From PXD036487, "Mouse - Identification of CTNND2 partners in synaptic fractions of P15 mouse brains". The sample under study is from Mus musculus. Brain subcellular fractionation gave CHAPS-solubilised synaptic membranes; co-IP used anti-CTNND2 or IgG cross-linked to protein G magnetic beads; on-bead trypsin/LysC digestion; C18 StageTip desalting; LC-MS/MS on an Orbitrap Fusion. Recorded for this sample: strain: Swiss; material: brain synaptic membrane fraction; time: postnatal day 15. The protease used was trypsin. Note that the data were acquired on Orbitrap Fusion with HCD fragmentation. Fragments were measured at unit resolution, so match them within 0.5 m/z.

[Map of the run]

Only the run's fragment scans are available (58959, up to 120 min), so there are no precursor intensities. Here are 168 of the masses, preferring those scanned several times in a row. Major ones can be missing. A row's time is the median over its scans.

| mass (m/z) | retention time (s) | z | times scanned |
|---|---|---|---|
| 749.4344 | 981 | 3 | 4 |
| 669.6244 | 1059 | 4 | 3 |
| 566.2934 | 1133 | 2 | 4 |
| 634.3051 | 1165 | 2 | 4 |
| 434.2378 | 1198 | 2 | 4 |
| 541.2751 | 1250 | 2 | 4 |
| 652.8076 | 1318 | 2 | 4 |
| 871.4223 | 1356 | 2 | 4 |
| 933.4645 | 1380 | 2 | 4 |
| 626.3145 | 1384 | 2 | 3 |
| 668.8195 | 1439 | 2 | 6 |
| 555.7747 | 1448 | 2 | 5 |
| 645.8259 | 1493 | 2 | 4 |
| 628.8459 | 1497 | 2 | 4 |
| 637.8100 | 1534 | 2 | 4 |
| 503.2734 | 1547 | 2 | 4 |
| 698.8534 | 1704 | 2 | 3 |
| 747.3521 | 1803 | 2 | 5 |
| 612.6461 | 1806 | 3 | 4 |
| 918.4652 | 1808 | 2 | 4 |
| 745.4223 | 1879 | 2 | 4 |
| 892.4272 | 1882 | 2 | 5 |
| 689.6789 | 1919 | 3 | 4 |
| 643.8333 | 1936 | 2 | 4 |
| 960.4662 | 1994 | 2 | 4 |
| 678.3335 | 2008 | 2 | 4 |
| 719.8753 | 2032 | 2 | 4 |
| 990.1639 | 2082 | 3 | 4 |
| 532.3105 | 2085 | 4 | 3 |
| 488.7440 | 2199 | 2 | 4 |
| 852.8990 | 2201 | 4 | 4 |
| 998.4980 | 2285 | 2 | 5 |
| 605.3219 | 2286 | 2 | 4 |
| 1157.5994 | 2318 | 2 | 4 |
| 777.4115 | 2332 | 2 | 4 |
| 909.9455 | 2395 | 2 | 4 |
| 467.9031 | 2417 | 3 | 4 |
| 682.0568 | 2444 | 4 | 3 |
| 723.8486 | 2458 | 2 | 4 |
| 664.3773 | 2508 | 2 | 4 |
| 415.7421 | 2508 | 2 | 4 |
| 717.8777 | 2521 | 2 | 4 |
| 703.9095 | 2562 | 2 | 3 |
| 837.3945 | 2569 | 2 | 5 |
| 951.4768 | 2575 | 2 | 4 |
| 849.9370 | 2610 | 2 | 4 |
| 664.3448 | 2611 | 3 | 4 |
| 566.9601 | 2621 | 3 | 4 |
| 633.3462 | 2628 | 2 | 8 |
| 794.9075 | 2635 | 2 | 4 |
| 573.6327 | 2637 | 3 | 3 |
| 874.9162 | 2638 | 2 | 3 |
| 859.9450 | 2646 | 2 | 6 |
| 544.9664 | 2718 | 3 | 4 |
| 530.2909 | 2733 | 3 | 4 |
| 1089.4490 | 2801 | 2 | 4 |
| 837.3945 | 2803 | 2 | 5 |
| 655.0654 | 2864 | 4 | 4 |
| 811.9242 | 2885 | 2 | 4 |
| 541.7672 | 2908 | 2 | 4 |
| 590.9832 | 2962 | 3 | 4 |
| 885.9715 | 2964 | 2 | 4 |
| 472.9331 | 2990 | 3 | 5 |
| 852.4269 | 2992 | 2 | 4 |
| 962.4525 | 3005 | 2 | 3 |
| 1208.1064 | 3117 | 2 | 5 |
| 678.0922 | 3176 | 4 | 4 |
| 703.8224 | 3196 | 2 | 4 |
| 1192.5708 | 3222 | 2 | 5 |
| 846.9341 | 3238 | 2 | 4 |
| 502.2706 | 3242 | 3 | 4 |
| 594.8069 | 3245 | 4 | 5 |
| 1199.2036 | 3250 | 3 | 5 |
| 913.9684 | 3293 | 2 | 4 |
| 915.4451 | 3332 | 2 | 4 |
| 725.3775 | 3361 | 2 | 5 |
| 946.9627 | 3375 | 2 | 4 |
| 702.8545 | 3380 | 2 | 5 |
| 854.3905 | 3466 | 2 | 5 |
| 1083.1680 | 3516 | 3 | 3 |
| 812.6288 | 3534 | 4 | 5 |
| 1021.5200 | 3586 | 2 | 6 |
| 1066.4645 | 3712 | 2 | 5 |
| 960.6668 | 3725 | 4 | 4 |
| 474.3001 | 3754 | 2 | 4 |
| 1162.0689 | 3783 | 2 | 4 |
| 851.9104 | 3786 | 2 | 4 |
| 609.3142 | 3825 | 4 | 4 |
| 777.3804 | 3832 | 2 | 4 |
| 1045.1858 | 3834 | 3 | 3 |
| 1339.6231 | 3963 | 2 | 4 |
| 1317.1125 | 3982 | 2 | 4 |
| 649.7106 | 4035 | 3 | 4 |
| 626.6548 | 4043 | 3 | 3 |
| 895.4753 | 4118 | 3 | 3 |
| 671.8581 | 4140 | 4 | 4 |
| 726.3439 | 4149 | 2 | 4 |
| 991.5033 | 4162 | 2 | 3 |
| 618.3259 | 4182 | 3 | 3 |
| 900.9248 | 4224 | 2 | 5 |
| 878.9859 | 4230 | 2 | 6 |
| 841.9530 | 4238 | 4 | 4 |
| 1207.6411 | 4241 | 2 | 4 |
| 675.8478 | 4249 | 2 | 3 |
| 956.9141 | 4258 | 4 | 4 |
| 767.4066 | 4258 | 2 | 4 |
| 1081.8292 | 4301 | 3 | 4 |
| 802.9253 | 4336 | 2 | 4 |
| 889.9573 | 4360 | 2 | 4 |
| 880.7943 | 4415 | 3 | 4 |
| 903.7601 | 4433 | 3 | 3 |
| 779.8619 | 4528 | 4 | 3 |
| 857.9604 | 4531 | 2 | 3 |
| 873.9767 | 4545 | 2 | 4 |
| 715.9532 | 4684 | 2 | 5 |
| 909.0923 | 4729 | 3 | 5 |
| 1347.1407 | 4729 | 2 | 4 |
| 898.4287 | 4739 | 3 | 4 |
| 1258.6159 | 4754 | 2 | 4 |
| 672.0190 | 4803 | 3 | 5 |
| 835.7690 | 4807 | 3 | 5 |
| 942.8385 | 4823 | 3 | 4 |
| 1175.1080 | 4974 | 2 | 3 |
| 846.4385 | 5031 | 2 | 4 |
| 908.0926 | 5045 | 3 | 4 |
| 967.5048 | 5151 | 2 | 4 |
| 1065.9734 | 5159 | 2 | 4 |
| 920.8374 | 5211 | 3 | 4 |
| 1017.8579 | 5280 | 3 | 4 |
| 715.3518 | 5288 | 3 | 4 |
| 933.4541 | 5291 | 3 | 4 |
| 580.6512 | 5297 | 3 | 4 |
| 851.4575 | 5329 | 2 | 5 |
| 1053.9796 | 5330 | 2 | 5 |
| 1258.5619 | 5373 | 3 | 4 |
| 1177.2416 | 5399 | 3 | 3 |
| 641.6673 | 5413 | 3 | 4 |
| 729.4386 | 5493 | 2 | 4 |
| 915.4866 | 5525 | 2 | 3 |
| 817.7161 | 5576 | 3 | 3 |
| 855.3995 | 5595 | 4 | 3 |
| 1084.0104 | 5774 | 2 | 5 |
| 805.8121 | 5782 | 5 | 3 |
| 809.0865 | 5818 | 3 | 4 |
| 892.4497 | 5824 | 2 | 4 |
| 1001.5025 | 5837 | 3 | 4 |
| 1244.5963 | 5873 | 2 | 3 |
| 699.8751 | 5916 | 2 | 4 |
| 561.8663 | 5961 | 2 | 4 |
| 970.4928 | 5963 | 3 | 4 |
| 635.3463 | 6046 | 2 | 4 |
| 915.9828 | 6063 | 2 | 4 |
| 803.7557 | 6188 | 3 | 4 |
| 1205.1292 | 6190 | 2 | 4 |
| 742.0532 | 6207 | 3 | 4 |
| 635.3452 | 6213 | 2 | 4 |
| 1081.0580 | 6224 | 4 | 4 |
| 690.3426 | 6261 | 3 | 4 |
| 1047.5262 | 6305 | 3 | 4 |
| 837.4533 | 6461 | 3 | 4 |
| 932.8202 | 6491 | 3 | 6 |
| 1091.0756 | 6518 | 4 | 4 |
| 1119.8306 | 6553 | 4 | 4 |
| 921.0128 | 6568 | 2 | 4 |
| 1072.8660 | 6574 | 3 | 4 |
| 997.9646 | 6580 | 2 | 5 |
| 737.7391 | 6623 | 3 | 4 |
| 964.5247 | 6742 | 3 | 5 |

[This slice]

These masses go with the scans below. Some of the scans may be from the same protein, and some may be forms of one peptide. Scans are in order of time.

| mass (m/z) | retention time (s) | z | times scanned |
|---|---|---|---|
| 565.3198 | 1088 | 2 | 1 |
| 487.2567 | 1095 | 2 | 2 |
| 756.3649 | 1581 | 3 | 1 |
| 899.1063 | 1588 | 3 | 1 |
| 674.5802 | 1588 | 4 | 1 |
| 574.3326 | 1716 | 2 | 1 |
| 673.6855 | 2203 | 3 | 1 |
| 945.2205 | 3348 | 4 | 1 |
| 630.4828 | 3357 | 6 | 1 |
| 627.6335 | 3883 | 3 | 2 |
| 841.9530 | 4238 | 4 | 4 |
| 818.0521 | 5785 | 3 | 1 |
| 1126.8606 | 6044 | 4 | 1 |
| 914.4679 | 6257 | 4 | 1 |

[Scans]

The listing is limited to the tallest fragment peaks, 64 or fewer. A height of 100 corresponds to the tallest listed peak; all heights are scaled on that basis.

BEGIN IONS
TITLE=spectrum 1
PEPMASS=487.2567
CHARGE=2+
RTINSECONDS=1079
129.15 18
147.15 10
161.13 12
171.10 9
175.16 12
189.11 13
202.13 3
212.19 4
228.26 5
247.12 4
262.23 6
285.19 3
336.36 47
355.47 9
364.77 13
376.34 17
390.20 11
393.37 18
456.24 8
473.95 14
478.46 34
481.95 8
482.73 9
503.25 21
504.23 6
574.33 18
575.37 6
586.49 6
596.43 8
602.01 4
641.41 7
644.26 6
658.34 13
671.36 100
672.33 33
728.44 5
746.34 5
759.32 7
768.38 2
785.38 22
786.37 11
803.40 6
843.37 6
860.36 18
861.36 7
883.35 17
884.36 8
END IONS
Putative peptide: TSNPALQSR (prob. 99%)
What each peak is: 175.16: y1 | 262.23: y2 | 390.20: y3 | 503.25: y4 | 574.33: y5 | 671.36: y6 | 336.36: y6²⁺ | 785.38: y7 | 393.37: y7²⁺ | 189.11: b2 | 768.38: y7-NH3 | 171.10: b2-H2O | 285.19: b3-H2O | 161.13: a2 | 478.46: prec-H2O²⁺ | 504.23: y4 M+1 | 575.37: y5 M+1 | 672.33: y6 M+1 | 786.37: y7 M+1

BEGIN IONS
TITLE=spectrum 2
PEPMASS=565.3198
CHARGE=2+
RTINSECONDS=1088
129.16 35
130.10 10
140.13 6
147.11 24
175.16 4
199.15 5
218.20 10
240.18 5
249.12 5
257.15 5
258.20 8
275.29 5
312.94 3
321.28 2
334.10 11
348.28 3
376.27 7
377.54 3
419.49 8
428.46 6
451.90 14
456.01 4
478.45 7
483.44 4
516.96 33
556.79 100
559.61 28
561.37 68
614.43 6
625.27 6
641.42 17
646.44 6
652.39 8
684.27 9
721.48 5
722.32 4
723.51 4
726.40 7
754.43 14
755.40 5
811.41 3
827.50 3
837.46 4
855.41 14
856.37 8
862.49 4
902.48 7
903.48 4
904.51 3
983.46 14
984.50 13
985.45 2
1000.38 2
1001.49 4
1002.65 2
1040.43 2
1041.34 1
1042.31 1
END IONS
Putative peptide: KQNIENQKK (prob. 85%)
What each peak is: 147.11: y1 | 275.29: y2 | 646.44: y5 | 1001.49: y8 | 855.41: b7 | 983.46: b8 | 129.16: y1-H2O | 258.20: y2-NH3 | 240.18: b2-NH3 | 837.46: b7-H2O | 827.50: a7 | 556.79: prec-H2O²⁺ | 856.37: b7 M+1 | 1002.65: y8 M+1

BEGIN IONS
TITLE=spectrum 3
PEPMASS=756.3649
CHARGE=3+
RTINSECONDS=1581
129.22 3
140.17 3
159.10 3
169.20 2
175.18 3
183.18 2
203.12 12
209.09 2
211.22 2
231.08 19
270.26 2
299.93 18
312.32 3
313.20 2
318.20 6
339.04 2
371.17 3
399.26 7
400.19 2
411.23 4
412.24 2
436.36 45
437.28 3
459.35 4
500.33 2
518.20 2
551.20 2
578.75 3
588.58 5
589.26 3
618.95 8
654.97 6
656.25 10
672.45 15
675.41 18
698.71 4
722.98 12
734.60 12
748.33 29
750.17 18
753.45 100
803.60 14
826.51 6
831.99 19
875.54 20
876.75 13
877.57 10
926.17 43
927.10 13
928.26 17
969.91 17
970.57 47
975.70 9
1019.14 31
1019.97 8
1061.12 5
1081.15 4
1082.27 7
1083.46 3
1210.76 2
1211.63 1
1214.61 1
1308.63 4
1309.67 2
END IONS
Putative peptide: TESVTSGPLSPEGSPSKS[Phospho]PSKK (prob. 75%) / TESVTSGPLSPEGS[Phospho]PSKSPSKK (prob. 10%)
What each peak is (first sequence): 459.35: y4 | 1308.63: y12 | 654.97: y12²⁺ | 698.71: y13²⁺ | 803.60: y15²⁺ | 831.99: y16²⁺ | 875.54: y17²⁺ | 926.17: y18²⁺ | 975.70: y19²⁺ | 1019.14: y20²⁺ | 722.98: y21³⁺ | 231.08: b2 | 318.20: b3 | 518.20: b5 | 1061.12: b21²⁺ | 1210.76: y12-H3PO4 | 826.51: y17-H3PO4²⁺ | 969.91: y20-H3PO4²⁺ | 399.26: b4-H2O | 500.33: b5-H2O | 748.33: b16-H2O²⁺ | 203.12: a2 | 656.25: b14-H2O²⁺ or y6-H3PO4 | 400.19: b4-H2O M+1 | 1309.67: y12 M+1

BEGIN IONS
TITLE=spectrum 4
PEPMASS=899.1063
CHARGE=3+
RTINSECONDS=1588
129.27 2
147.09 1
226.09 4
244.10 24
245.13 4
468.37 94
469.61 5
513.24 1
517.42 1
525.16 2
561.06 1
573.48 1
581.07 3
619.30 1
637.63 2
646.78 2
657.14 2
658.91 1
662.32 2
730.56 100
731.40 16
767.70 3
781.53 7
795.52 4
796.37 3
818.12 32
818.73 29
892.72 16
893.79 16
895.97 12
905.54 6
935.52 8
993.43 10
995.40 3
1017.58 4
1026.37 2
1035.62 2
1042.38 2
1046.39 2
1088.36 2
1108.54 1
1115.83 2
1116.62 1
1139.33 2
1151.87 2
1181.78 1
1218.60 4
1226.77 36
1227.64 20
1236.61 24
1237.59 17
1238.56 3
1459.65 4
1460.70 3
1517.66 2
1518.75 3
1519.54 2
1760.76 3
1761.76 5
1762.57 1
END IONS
Putative peptide: RGQQRPPDPQPSDPPHPFNTSDPK (prob. 90%)
What each peak is: 244.10: y2 | 905.54: y8 | 1236.61: y11 | 1760.76: y16 | 1035.62: y19²⁺ | 935.52: b8 | 468.37: b8²⁺ | 581.07: b10²⁺ | 1459.65: b13 | 730.56: b13²⁺ | 895.97: b16²⁺ | 1226.77: b22²⁺ | 818.12: b22³⁺ | 226.09: y2-H2O | 1218.60: y11-H2O | 1518.75: y14-NH3 | 1237.59: y11 M+1 | 1460.70: b13 M+1

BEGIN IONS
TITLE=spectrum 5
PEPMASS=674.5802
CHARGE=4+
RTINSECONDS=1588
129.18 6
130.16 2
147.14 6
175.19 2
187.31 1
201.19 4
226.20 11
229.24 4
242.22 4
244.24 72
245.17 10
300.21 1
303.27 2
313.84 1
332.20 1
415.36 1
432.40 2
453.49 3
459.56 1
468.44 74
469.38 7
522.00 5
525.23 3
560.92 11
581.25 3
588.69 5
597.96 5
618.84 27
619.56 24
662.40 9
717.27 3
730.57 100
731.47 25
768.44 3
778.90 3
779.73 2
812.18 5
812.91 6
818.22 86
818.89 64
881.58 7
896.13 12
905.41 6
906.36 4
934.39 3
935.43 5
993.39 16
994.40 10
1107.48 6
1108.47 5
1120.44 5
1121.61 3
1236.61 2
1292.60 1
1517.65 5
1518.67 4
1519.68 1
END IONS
Same neutral mass as scan 4, at another charge and at about the same time. The peaks in common include that scan's b8, b8²⁺, b13²⁺, b16²⁺, b22³⁺, y2, y8 and y11.
Putative peptide: RGQQRPPDPQPSDPPHPFNTSDPK (prob. 99%)
What each peak is: 147.14: y1 | 244.24: y2 | 905.41: y8 | 522.00: y9²⁺ | 1236.61: y11 | 618.84: y11²⁺ | 768.44: y14²⁺ | 935.43: b8 | 468.44: b8²⁺ | 730.57: b13²⁺ | 778.90: b14²⁺ | 896.13: b16²⁺ | 717.27: b19³⁺ | 818.22: b22³⁺ | 226.20: y2-H2O | 1517.65: y14-H2O | 818.89: b15-H2O²⁺ or b15-NH3²⁺ | 906.36: y8 M+1 | 1518.67: y14-H2O M+1

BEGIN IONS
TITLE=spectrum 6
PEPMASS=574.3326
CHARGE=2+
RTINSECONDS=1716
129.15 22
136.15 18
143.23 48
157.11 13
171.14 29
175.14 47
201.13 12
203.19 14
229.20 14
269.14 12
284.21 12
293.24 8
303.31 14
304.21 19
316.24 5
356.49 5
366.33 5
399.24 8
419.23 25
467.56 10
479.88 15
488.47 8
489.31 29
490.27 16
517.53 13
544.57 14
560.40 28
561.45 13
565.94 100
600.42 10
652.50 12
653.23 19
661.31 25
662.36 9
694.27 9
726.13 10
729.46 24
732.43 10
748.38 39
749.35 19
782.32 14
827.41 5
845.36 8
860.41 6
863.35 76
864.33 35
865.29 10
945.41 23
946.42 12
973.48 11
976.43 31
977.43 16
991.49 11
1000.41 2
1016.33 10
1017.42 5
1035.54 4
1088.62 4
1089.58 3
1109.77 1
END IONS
Putative peptide: RFDEAIKLR (prob. 99%)
What each peak is: 175.14: y1 | 600.42: y5 | 729.46: y6 | 991.49: y8 | 304.21: b2 | 419.23: b3 | 732.43: b6 | 860.41: b7 | 973.48: b8 | 157.11: y1-H2O | 399.24: y3-NH3 | 356.49: y6-H2O²⁺ | 827.41: y7-NH3 | 129.15: a1

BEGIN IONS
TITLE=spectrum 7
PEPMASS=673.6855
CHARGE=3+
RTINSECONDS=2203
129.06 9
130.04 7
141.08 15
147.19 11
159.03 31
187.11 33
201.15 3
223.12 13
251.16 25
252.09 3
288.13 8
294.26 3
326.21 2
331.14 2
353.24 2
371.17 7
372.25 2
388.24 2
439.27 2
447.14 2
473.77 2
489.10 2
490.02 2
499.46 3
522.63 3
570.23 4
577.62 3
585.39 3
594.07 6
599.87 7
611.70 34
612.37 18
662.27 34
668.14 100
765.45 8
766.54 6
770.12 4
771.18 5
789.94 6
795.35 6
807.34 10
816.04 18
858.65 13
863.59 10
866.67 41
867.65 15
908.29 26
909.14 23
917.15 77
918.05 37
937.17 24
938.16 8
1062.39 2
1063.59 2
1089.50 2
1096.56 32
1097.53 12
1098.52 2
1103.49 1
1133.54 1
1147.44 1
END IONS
Putative peptide: SVLTSPVANGVNLDYDGLGK (prob. 70%)
What each peak is: 147.19: y1 | 917.15: y18²⁺ | 187.11: b2 | 585.39: b6 | 570.23: b12²⁺ | 937.17: b19²⁺ | 129.06: y1-H2O | 159.03: a2

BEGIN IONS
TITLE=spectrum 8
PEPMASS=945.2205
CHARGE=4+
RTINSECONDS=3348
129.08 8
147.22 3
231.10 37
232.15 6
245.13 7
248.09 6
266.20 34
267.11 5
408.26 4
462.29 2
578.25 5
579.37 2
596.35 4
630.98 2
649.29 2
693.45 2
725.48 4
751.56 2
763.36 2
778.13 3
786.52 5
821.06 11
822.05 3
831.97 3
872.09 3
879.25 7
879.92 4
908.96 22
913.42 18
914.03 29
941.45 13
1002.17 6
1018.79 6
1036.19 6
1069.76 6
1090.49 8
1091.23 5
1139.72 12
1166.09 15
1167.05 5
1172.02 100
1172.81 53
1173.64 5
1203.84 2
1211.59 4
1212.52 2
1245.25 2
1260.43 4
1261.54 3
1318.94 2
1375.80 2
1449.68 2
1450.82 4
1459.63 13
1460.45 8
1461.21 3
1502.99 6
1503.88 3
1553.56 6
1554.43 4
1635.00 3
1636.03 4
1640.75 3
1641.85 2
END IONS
Putative peptide: KHPFYTSPALFMANHGQPIPGLISYSHHATGSADK (prob. 99%)
What each peak is: 147.22: y1 | 578.25: y6 | 649.29: y7 | 786.52: y8 | 1260.43: y12 | 1640.75: y16 | 821.06: y16²⁺ | 1018.79: y20²⁺ | 1245.25: y24²⁺ | 1318.94: y25²⁺ | 1459.63: y28²⁺ | 1502.99: y29²⁺ | 1553.56: y30²⁺ | 1635.00: y31²⁺ | 1090.49: y31³⁺ | 1172.02: y33³⁺ | 266.20: b2 | 872.09: b15²⁺ | 1069.76: b19²⁺ | 129.08: y1-H2O | 245.13: y2-NH3 | 248.09: b2-H2O | 941.45: b8-NH3 | 579.37: y6 M+1 | 1261.54: y12 M+1 | 1641.85: y16 M+1

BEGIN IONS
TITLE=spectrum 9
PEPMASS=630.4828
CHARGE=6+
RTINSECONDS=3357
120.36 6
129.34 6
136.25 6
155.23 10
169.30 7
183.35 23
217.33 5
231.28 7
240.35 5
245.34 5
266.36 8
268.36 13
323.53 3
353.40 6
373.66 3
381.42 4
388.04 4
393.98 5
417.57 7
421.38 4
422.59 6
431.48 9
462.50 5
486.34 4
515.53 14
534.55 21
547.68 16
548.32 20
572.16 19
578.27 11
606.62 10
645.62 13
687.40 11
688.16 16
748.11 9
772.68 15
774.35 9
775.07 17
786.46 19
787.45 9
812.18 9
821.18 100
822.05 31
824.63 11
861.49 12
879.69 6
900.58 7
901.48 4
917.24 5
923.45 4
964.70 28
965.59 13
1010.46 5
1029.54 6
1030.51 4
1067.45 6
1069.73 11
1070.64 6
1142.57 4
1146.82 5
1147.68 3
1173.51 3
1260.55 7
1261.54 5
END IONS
The same neutral mass as scan 8, at another charge and at about the same time. Recurring here: that scan's b2, b19²⁺, y6, y8, y12 and y16²⁺.
Putative peptide: KHPFYTSPALFMANHGQPIPGLISYSHHATGSADK (prob. 99%)
What each peak is: 578.27: y6 | 786.46: y8 | 923.45: y9 | 1010.46: y10 | 1173.51: y11 | 1260.55: y12 | 687.40: y13²⁺ | 772.68: y15²⁺ | 821.18: y16²⁺ | 266.36: b2 | 774.35: b6 | 861.49: b7 | 431.48: b7²⁺ | 1029.54: b9 | 515.53: b9²⁺ | 1142.57: b10 | 572.16: b10²⁺ | 645.62: b11²⁺ | 900.58: b16²⁺ | 964.70: b17²⁺ | 1069.73: b19²⁺ | 1146.82: b21²⁺ | 136.25: Y immonium | 787.45: y8 M+1 | 1030.51: b9 M+1 | 1261.54: y12 M+1

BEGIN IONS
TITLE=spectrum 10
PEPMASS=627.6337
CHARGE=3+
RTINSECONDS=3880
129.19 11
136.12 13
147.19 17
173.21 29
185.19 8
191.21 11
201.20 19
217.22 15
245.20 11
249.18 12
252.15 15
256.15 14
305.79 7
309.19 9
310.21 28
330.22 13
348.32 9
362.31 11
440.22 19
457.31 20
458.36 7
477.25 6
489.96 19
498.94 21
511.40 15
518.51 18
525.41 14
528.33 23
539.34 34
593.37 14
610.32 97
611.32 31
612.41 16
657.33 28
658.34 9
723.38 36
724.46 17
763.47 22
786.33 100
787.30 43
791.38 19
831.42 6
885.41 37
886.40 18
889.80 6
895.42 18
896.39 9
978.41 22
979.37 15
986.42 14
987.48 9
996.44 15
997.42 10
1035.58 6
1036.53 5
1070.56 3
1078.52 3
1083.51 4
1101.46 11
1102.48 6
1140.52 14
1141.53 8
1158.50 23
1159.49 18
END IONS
Putative peptide: NHGMVALGDTVEEAFYK (prob. 99%)
What each peak is: 147.19: y1 | 310.21: y2 | 457.31: y3 | 528.33: y4 | 657.33: y5 | 885.41: y7 | 986.42: y8 | 1101.46: y9 | 1158.50: y10 | 252.15: b2 | 309.19: b3 | 440.22: b4 | 539.34: b5 | 610.32: b6 | 305.79: b6²⁺ | 723.38: b7 | 362.31: b7²⁺ | 895.42: b9 | 996.44: b10 | 498.94: b10²⁺ | 129.19: y1-H2O | 1083.51: y9-H2O | 1140.52: y10-H2O | 593.37: b6-NH3 | 489.96: b10-H2O²⁺ | 1078.52: b11-NH3 | 786.33: y6 or b15²⁺ | 136.12: Y immonium | 458.36: y3 M+1 | 611.32: b6 M+1 | 658.34: y5 M+1 | 724.46: b7 M+1 | 886.40: y7 M+1 | 896.39: b9 M+1 | 987.48: y8 M+1 | 997.42: b10 M+1 | 1102.48: y9 M+1 | 1159.49: y10 M+1

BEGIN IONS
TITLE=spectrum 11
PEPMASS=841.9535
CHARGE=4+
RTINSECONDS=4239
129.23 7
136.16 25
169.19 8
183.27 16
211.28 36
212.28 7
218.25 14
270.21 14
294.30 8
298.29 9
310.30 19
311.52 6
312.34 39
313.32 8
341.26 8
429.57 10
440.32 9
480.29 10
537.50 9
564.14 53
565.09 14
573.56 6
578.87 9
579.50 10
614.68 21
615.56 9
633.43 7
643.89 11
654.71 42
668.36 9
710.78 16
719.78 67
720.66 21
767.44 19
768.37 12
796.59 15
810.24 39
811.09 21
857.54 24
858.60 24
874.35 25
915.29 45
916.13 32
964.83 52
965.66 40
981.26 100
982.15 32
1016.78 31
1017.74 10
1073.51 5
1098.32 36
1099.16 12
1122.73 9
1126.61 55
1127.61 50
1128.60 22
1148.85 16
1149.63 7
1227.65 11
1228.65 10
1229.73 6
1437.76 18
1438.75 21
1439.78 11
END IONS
Putative peptide: none found

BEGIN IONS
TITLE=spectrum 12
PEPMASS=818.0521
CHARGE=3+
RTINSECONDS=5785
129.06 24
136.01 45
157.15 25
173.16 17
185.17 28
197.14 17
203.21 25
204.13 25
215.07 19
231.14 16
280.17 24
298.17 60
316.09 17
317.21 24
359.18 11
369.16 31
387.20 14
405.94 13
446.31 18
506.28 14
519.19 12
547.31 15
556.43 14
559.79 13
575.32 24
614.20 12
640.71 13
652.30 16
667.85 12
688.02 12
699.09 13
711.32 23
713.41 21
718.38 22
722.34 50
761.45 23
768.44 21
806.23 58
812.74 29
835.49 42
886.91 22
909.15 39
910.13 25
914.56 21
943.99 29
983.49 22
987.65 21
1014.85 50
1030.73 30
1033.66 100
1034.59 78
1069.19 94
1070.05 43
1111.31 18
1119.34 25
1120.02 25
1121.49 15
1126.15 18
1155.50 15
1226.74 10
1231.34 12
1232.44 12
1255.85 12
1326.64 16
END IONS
Putative peptide: [Acetyl]-ATTATCTRFTDDYQLFEELGK (prob. 99%)
What each peak is: 204.13: y2 | 317.21: y3 | 446.31: y4 | 575.32: y5 | 722.34: y6 | 835.49: y7 | 1033.66: y17²⁺ | 1069.19: y18²⁺ | 215.07: b2 | 316.09: b3 | 387.20: b4 | 1326.64: b12 | 129.06: y1-H2O | 197.14: b2-H2O | 298.17: b3-H2O | 369.16: b4-H2O | 359.18: a4 | 136.01: Y immonium

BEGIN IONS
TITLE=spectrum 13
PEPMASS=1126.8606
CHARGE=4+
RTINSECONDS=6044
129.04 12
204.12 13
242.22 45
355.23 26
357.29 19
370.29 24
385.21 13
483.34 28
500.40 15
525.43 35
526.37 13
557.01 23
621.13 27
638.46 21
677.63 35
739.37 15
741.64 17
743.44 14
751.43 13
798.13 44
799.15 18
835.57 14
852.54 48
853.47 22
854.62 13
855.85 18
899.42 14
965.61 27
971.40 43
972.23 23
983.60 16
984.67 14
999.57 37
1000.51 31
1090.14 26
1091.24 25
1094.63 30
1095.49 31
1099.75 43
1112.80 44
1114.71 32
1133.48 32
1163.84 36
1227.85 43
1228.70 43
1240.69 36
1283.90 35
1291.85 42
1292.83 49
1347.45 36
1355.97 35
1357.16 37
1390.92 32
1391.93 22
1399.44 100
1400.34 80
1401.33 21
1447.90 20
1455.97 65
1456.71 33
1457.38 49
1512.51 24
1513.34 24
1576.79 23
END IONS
Putative peptide: LLQQQQLFLQLQILSQQQQQQQQQHYNYQTILPAPIK (prob. 99%)
What each peak is: 357.29: y3 | 525.43: y5 | 638.46: y6 | 751.43: y7 | 1099.75: y18²⁺ | 1163.84: y19²⁺ | 1227.85: y20²⁺ | 1291.85: y21²⁺ | 1355.97: y22²⁺ | 1399.44: y23²⁺ | 1455.97: y24²⁺ | 1512.51: y25²⁺ | 1576.79: y26²⁺ | 355.23: b3 | 483.34: b4 | 739.37: b6 | 370.29: b6²⁺ | 999.57: b8 | 500.40: b8²⁺ | 1112.80: b9 | 557.01: b9²⁺ | 1240.69: b10 | 621.13: b10²⁺ | 741.64: b12²⁺ | 1090.14: b18²⁺ | 129.04: y1-H2O | 242.22: y2-H2O | 1094.63: b9-H2O | 835.57: y8-NH3 or b7-NH3 | 852.54: y8 or b7 | 526.37: y5 M+1

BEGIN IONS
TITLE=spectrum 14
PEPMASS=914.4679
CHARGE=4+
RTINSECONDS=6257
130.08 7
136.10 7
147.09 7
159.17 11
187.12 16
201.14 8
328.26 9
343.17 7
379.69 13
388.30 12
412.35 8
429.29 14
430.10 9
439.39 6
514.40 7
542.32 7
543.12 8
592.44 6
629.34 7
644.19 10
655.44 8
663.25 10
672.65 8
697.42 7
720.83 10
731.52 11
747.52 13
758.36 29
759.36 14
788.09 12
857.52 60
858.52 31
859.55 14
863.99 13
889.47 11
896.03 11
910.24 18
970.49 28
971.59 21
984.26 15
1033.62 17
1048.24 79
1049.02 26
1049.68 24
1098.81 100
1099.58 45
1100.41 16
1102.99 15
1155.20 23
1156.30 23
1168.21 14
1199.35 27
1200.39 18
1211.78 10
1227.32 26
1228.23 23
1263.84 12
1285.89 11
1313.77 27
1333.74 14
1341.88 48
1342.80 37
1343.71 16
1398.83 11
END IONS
Putative peptide: RGITNLCVIGGDGSLTGADTFRSEWSDLLNDLQK at M+3 (prob. 60%) / RGITNLCVIGGDGSLTGADTFRSEWSDLLN[Deamidated]DLQK at M+2 (prob. 25%)
What each peak is (first sequence): 147.09: y1 | 388.30: y3 | 984.26: y16²⁺ | 1048.24: y18²⁺ | 1098.81: y19²⁺ | 1155.20: y20²⁺ | 1227.32: y22²⁺ | 1341.88: y25²⁺ | 542.32: b5 | 655.44: b6 | 328.26: b6²⁺ | 758.36: b7 | 379.69: b7²⁺ | 857.52: b8 | 429.29: b8²⁺ | 970.49: b9 | 543.12: b11²⁺ | 672.65: b14²⁺ | 1102.99: b22²⁺ | 130.08: y1-NH3 | 159.17: W immonium | 759.36: b7 M+1 | 858.52: b8 M+1 | 971.59: b9 M+1

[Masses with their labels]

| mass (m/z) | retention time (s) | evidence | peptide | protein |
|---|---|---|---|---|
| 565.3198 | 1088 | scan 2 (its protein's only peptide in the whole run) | KQNIENQKK | Arhgap18 (rests on one peptide) |
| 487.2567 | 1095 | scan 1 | TSNPALQSR | Mrtfb |
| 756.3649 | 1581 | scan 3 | TESVTSGPLSPEGSPSKS[Phospho]PSKK (site uncertain) | Add2 |
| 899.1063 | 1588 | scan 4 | RGQQRPPDPQPSDPPHPFNTSDPK | Mrtfb |
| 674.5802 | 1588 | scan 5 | RGQQRPPDPQPSDPPHPFNTSDPK | Mrtfb |
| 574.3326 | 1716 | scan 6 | RFDEAIKLR | Pfkm |
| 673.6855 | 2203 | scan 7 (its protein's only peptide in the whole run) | SVLTSPVANGVNLDYDGLGK (uncertain) | Kdm2a, if the peptide is right (rests on one peptide) |
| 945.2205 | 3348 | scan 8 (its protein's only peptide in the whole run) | KHPFYTSPALFMANHGQPIPGLISYSHHATGSADK | Gphn (rests on one peptide) |
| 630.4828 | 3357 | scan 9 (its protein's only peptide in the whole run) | KHPFYTSPALFMANHGQPIPGLISYSHHATGSADK | Gphn (rests on one peptide) |
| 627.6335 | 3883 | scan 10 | NHGMVALGDTVEEAFYK | Add2 |
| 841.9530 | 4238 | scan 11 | unknown | - |
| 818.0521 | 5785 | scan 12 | [Acetyl]-ATTATCTRFTDDYQLFEELGK | Camk2g |
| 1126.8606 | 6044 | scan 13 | LLQQQQLFLQLQILSQQQQQQQQQHYNYQTILPAPIK | Mrtfb |
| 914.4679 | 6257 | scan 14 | RGITNLCVIGGDGSLTGADTFRSEWSDLLNDLQK at M+3 (uncertain) | Pfkm |

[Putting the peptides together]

- Scans 1, 4, 5 and 13: 3 peptides of Myocardin-related transcription factor B (Mrtfb, P59759). These scans cover residues 318-354, 590-613 and 812-820 of its 1080 residues.
- Scans 3 and 10: 2 peptides of Beta-adducin (Add2, Q9QYB8). These scans cover residues 289-305 and 683-704 of its 725 residues.
- Scans 6 and 14: 2 peptides of ATP-dependent 6-phosphofructokinase, muscle type (Pfkm, P47857). These scans cover residues 108-141 and 366-374 of its 780 residues.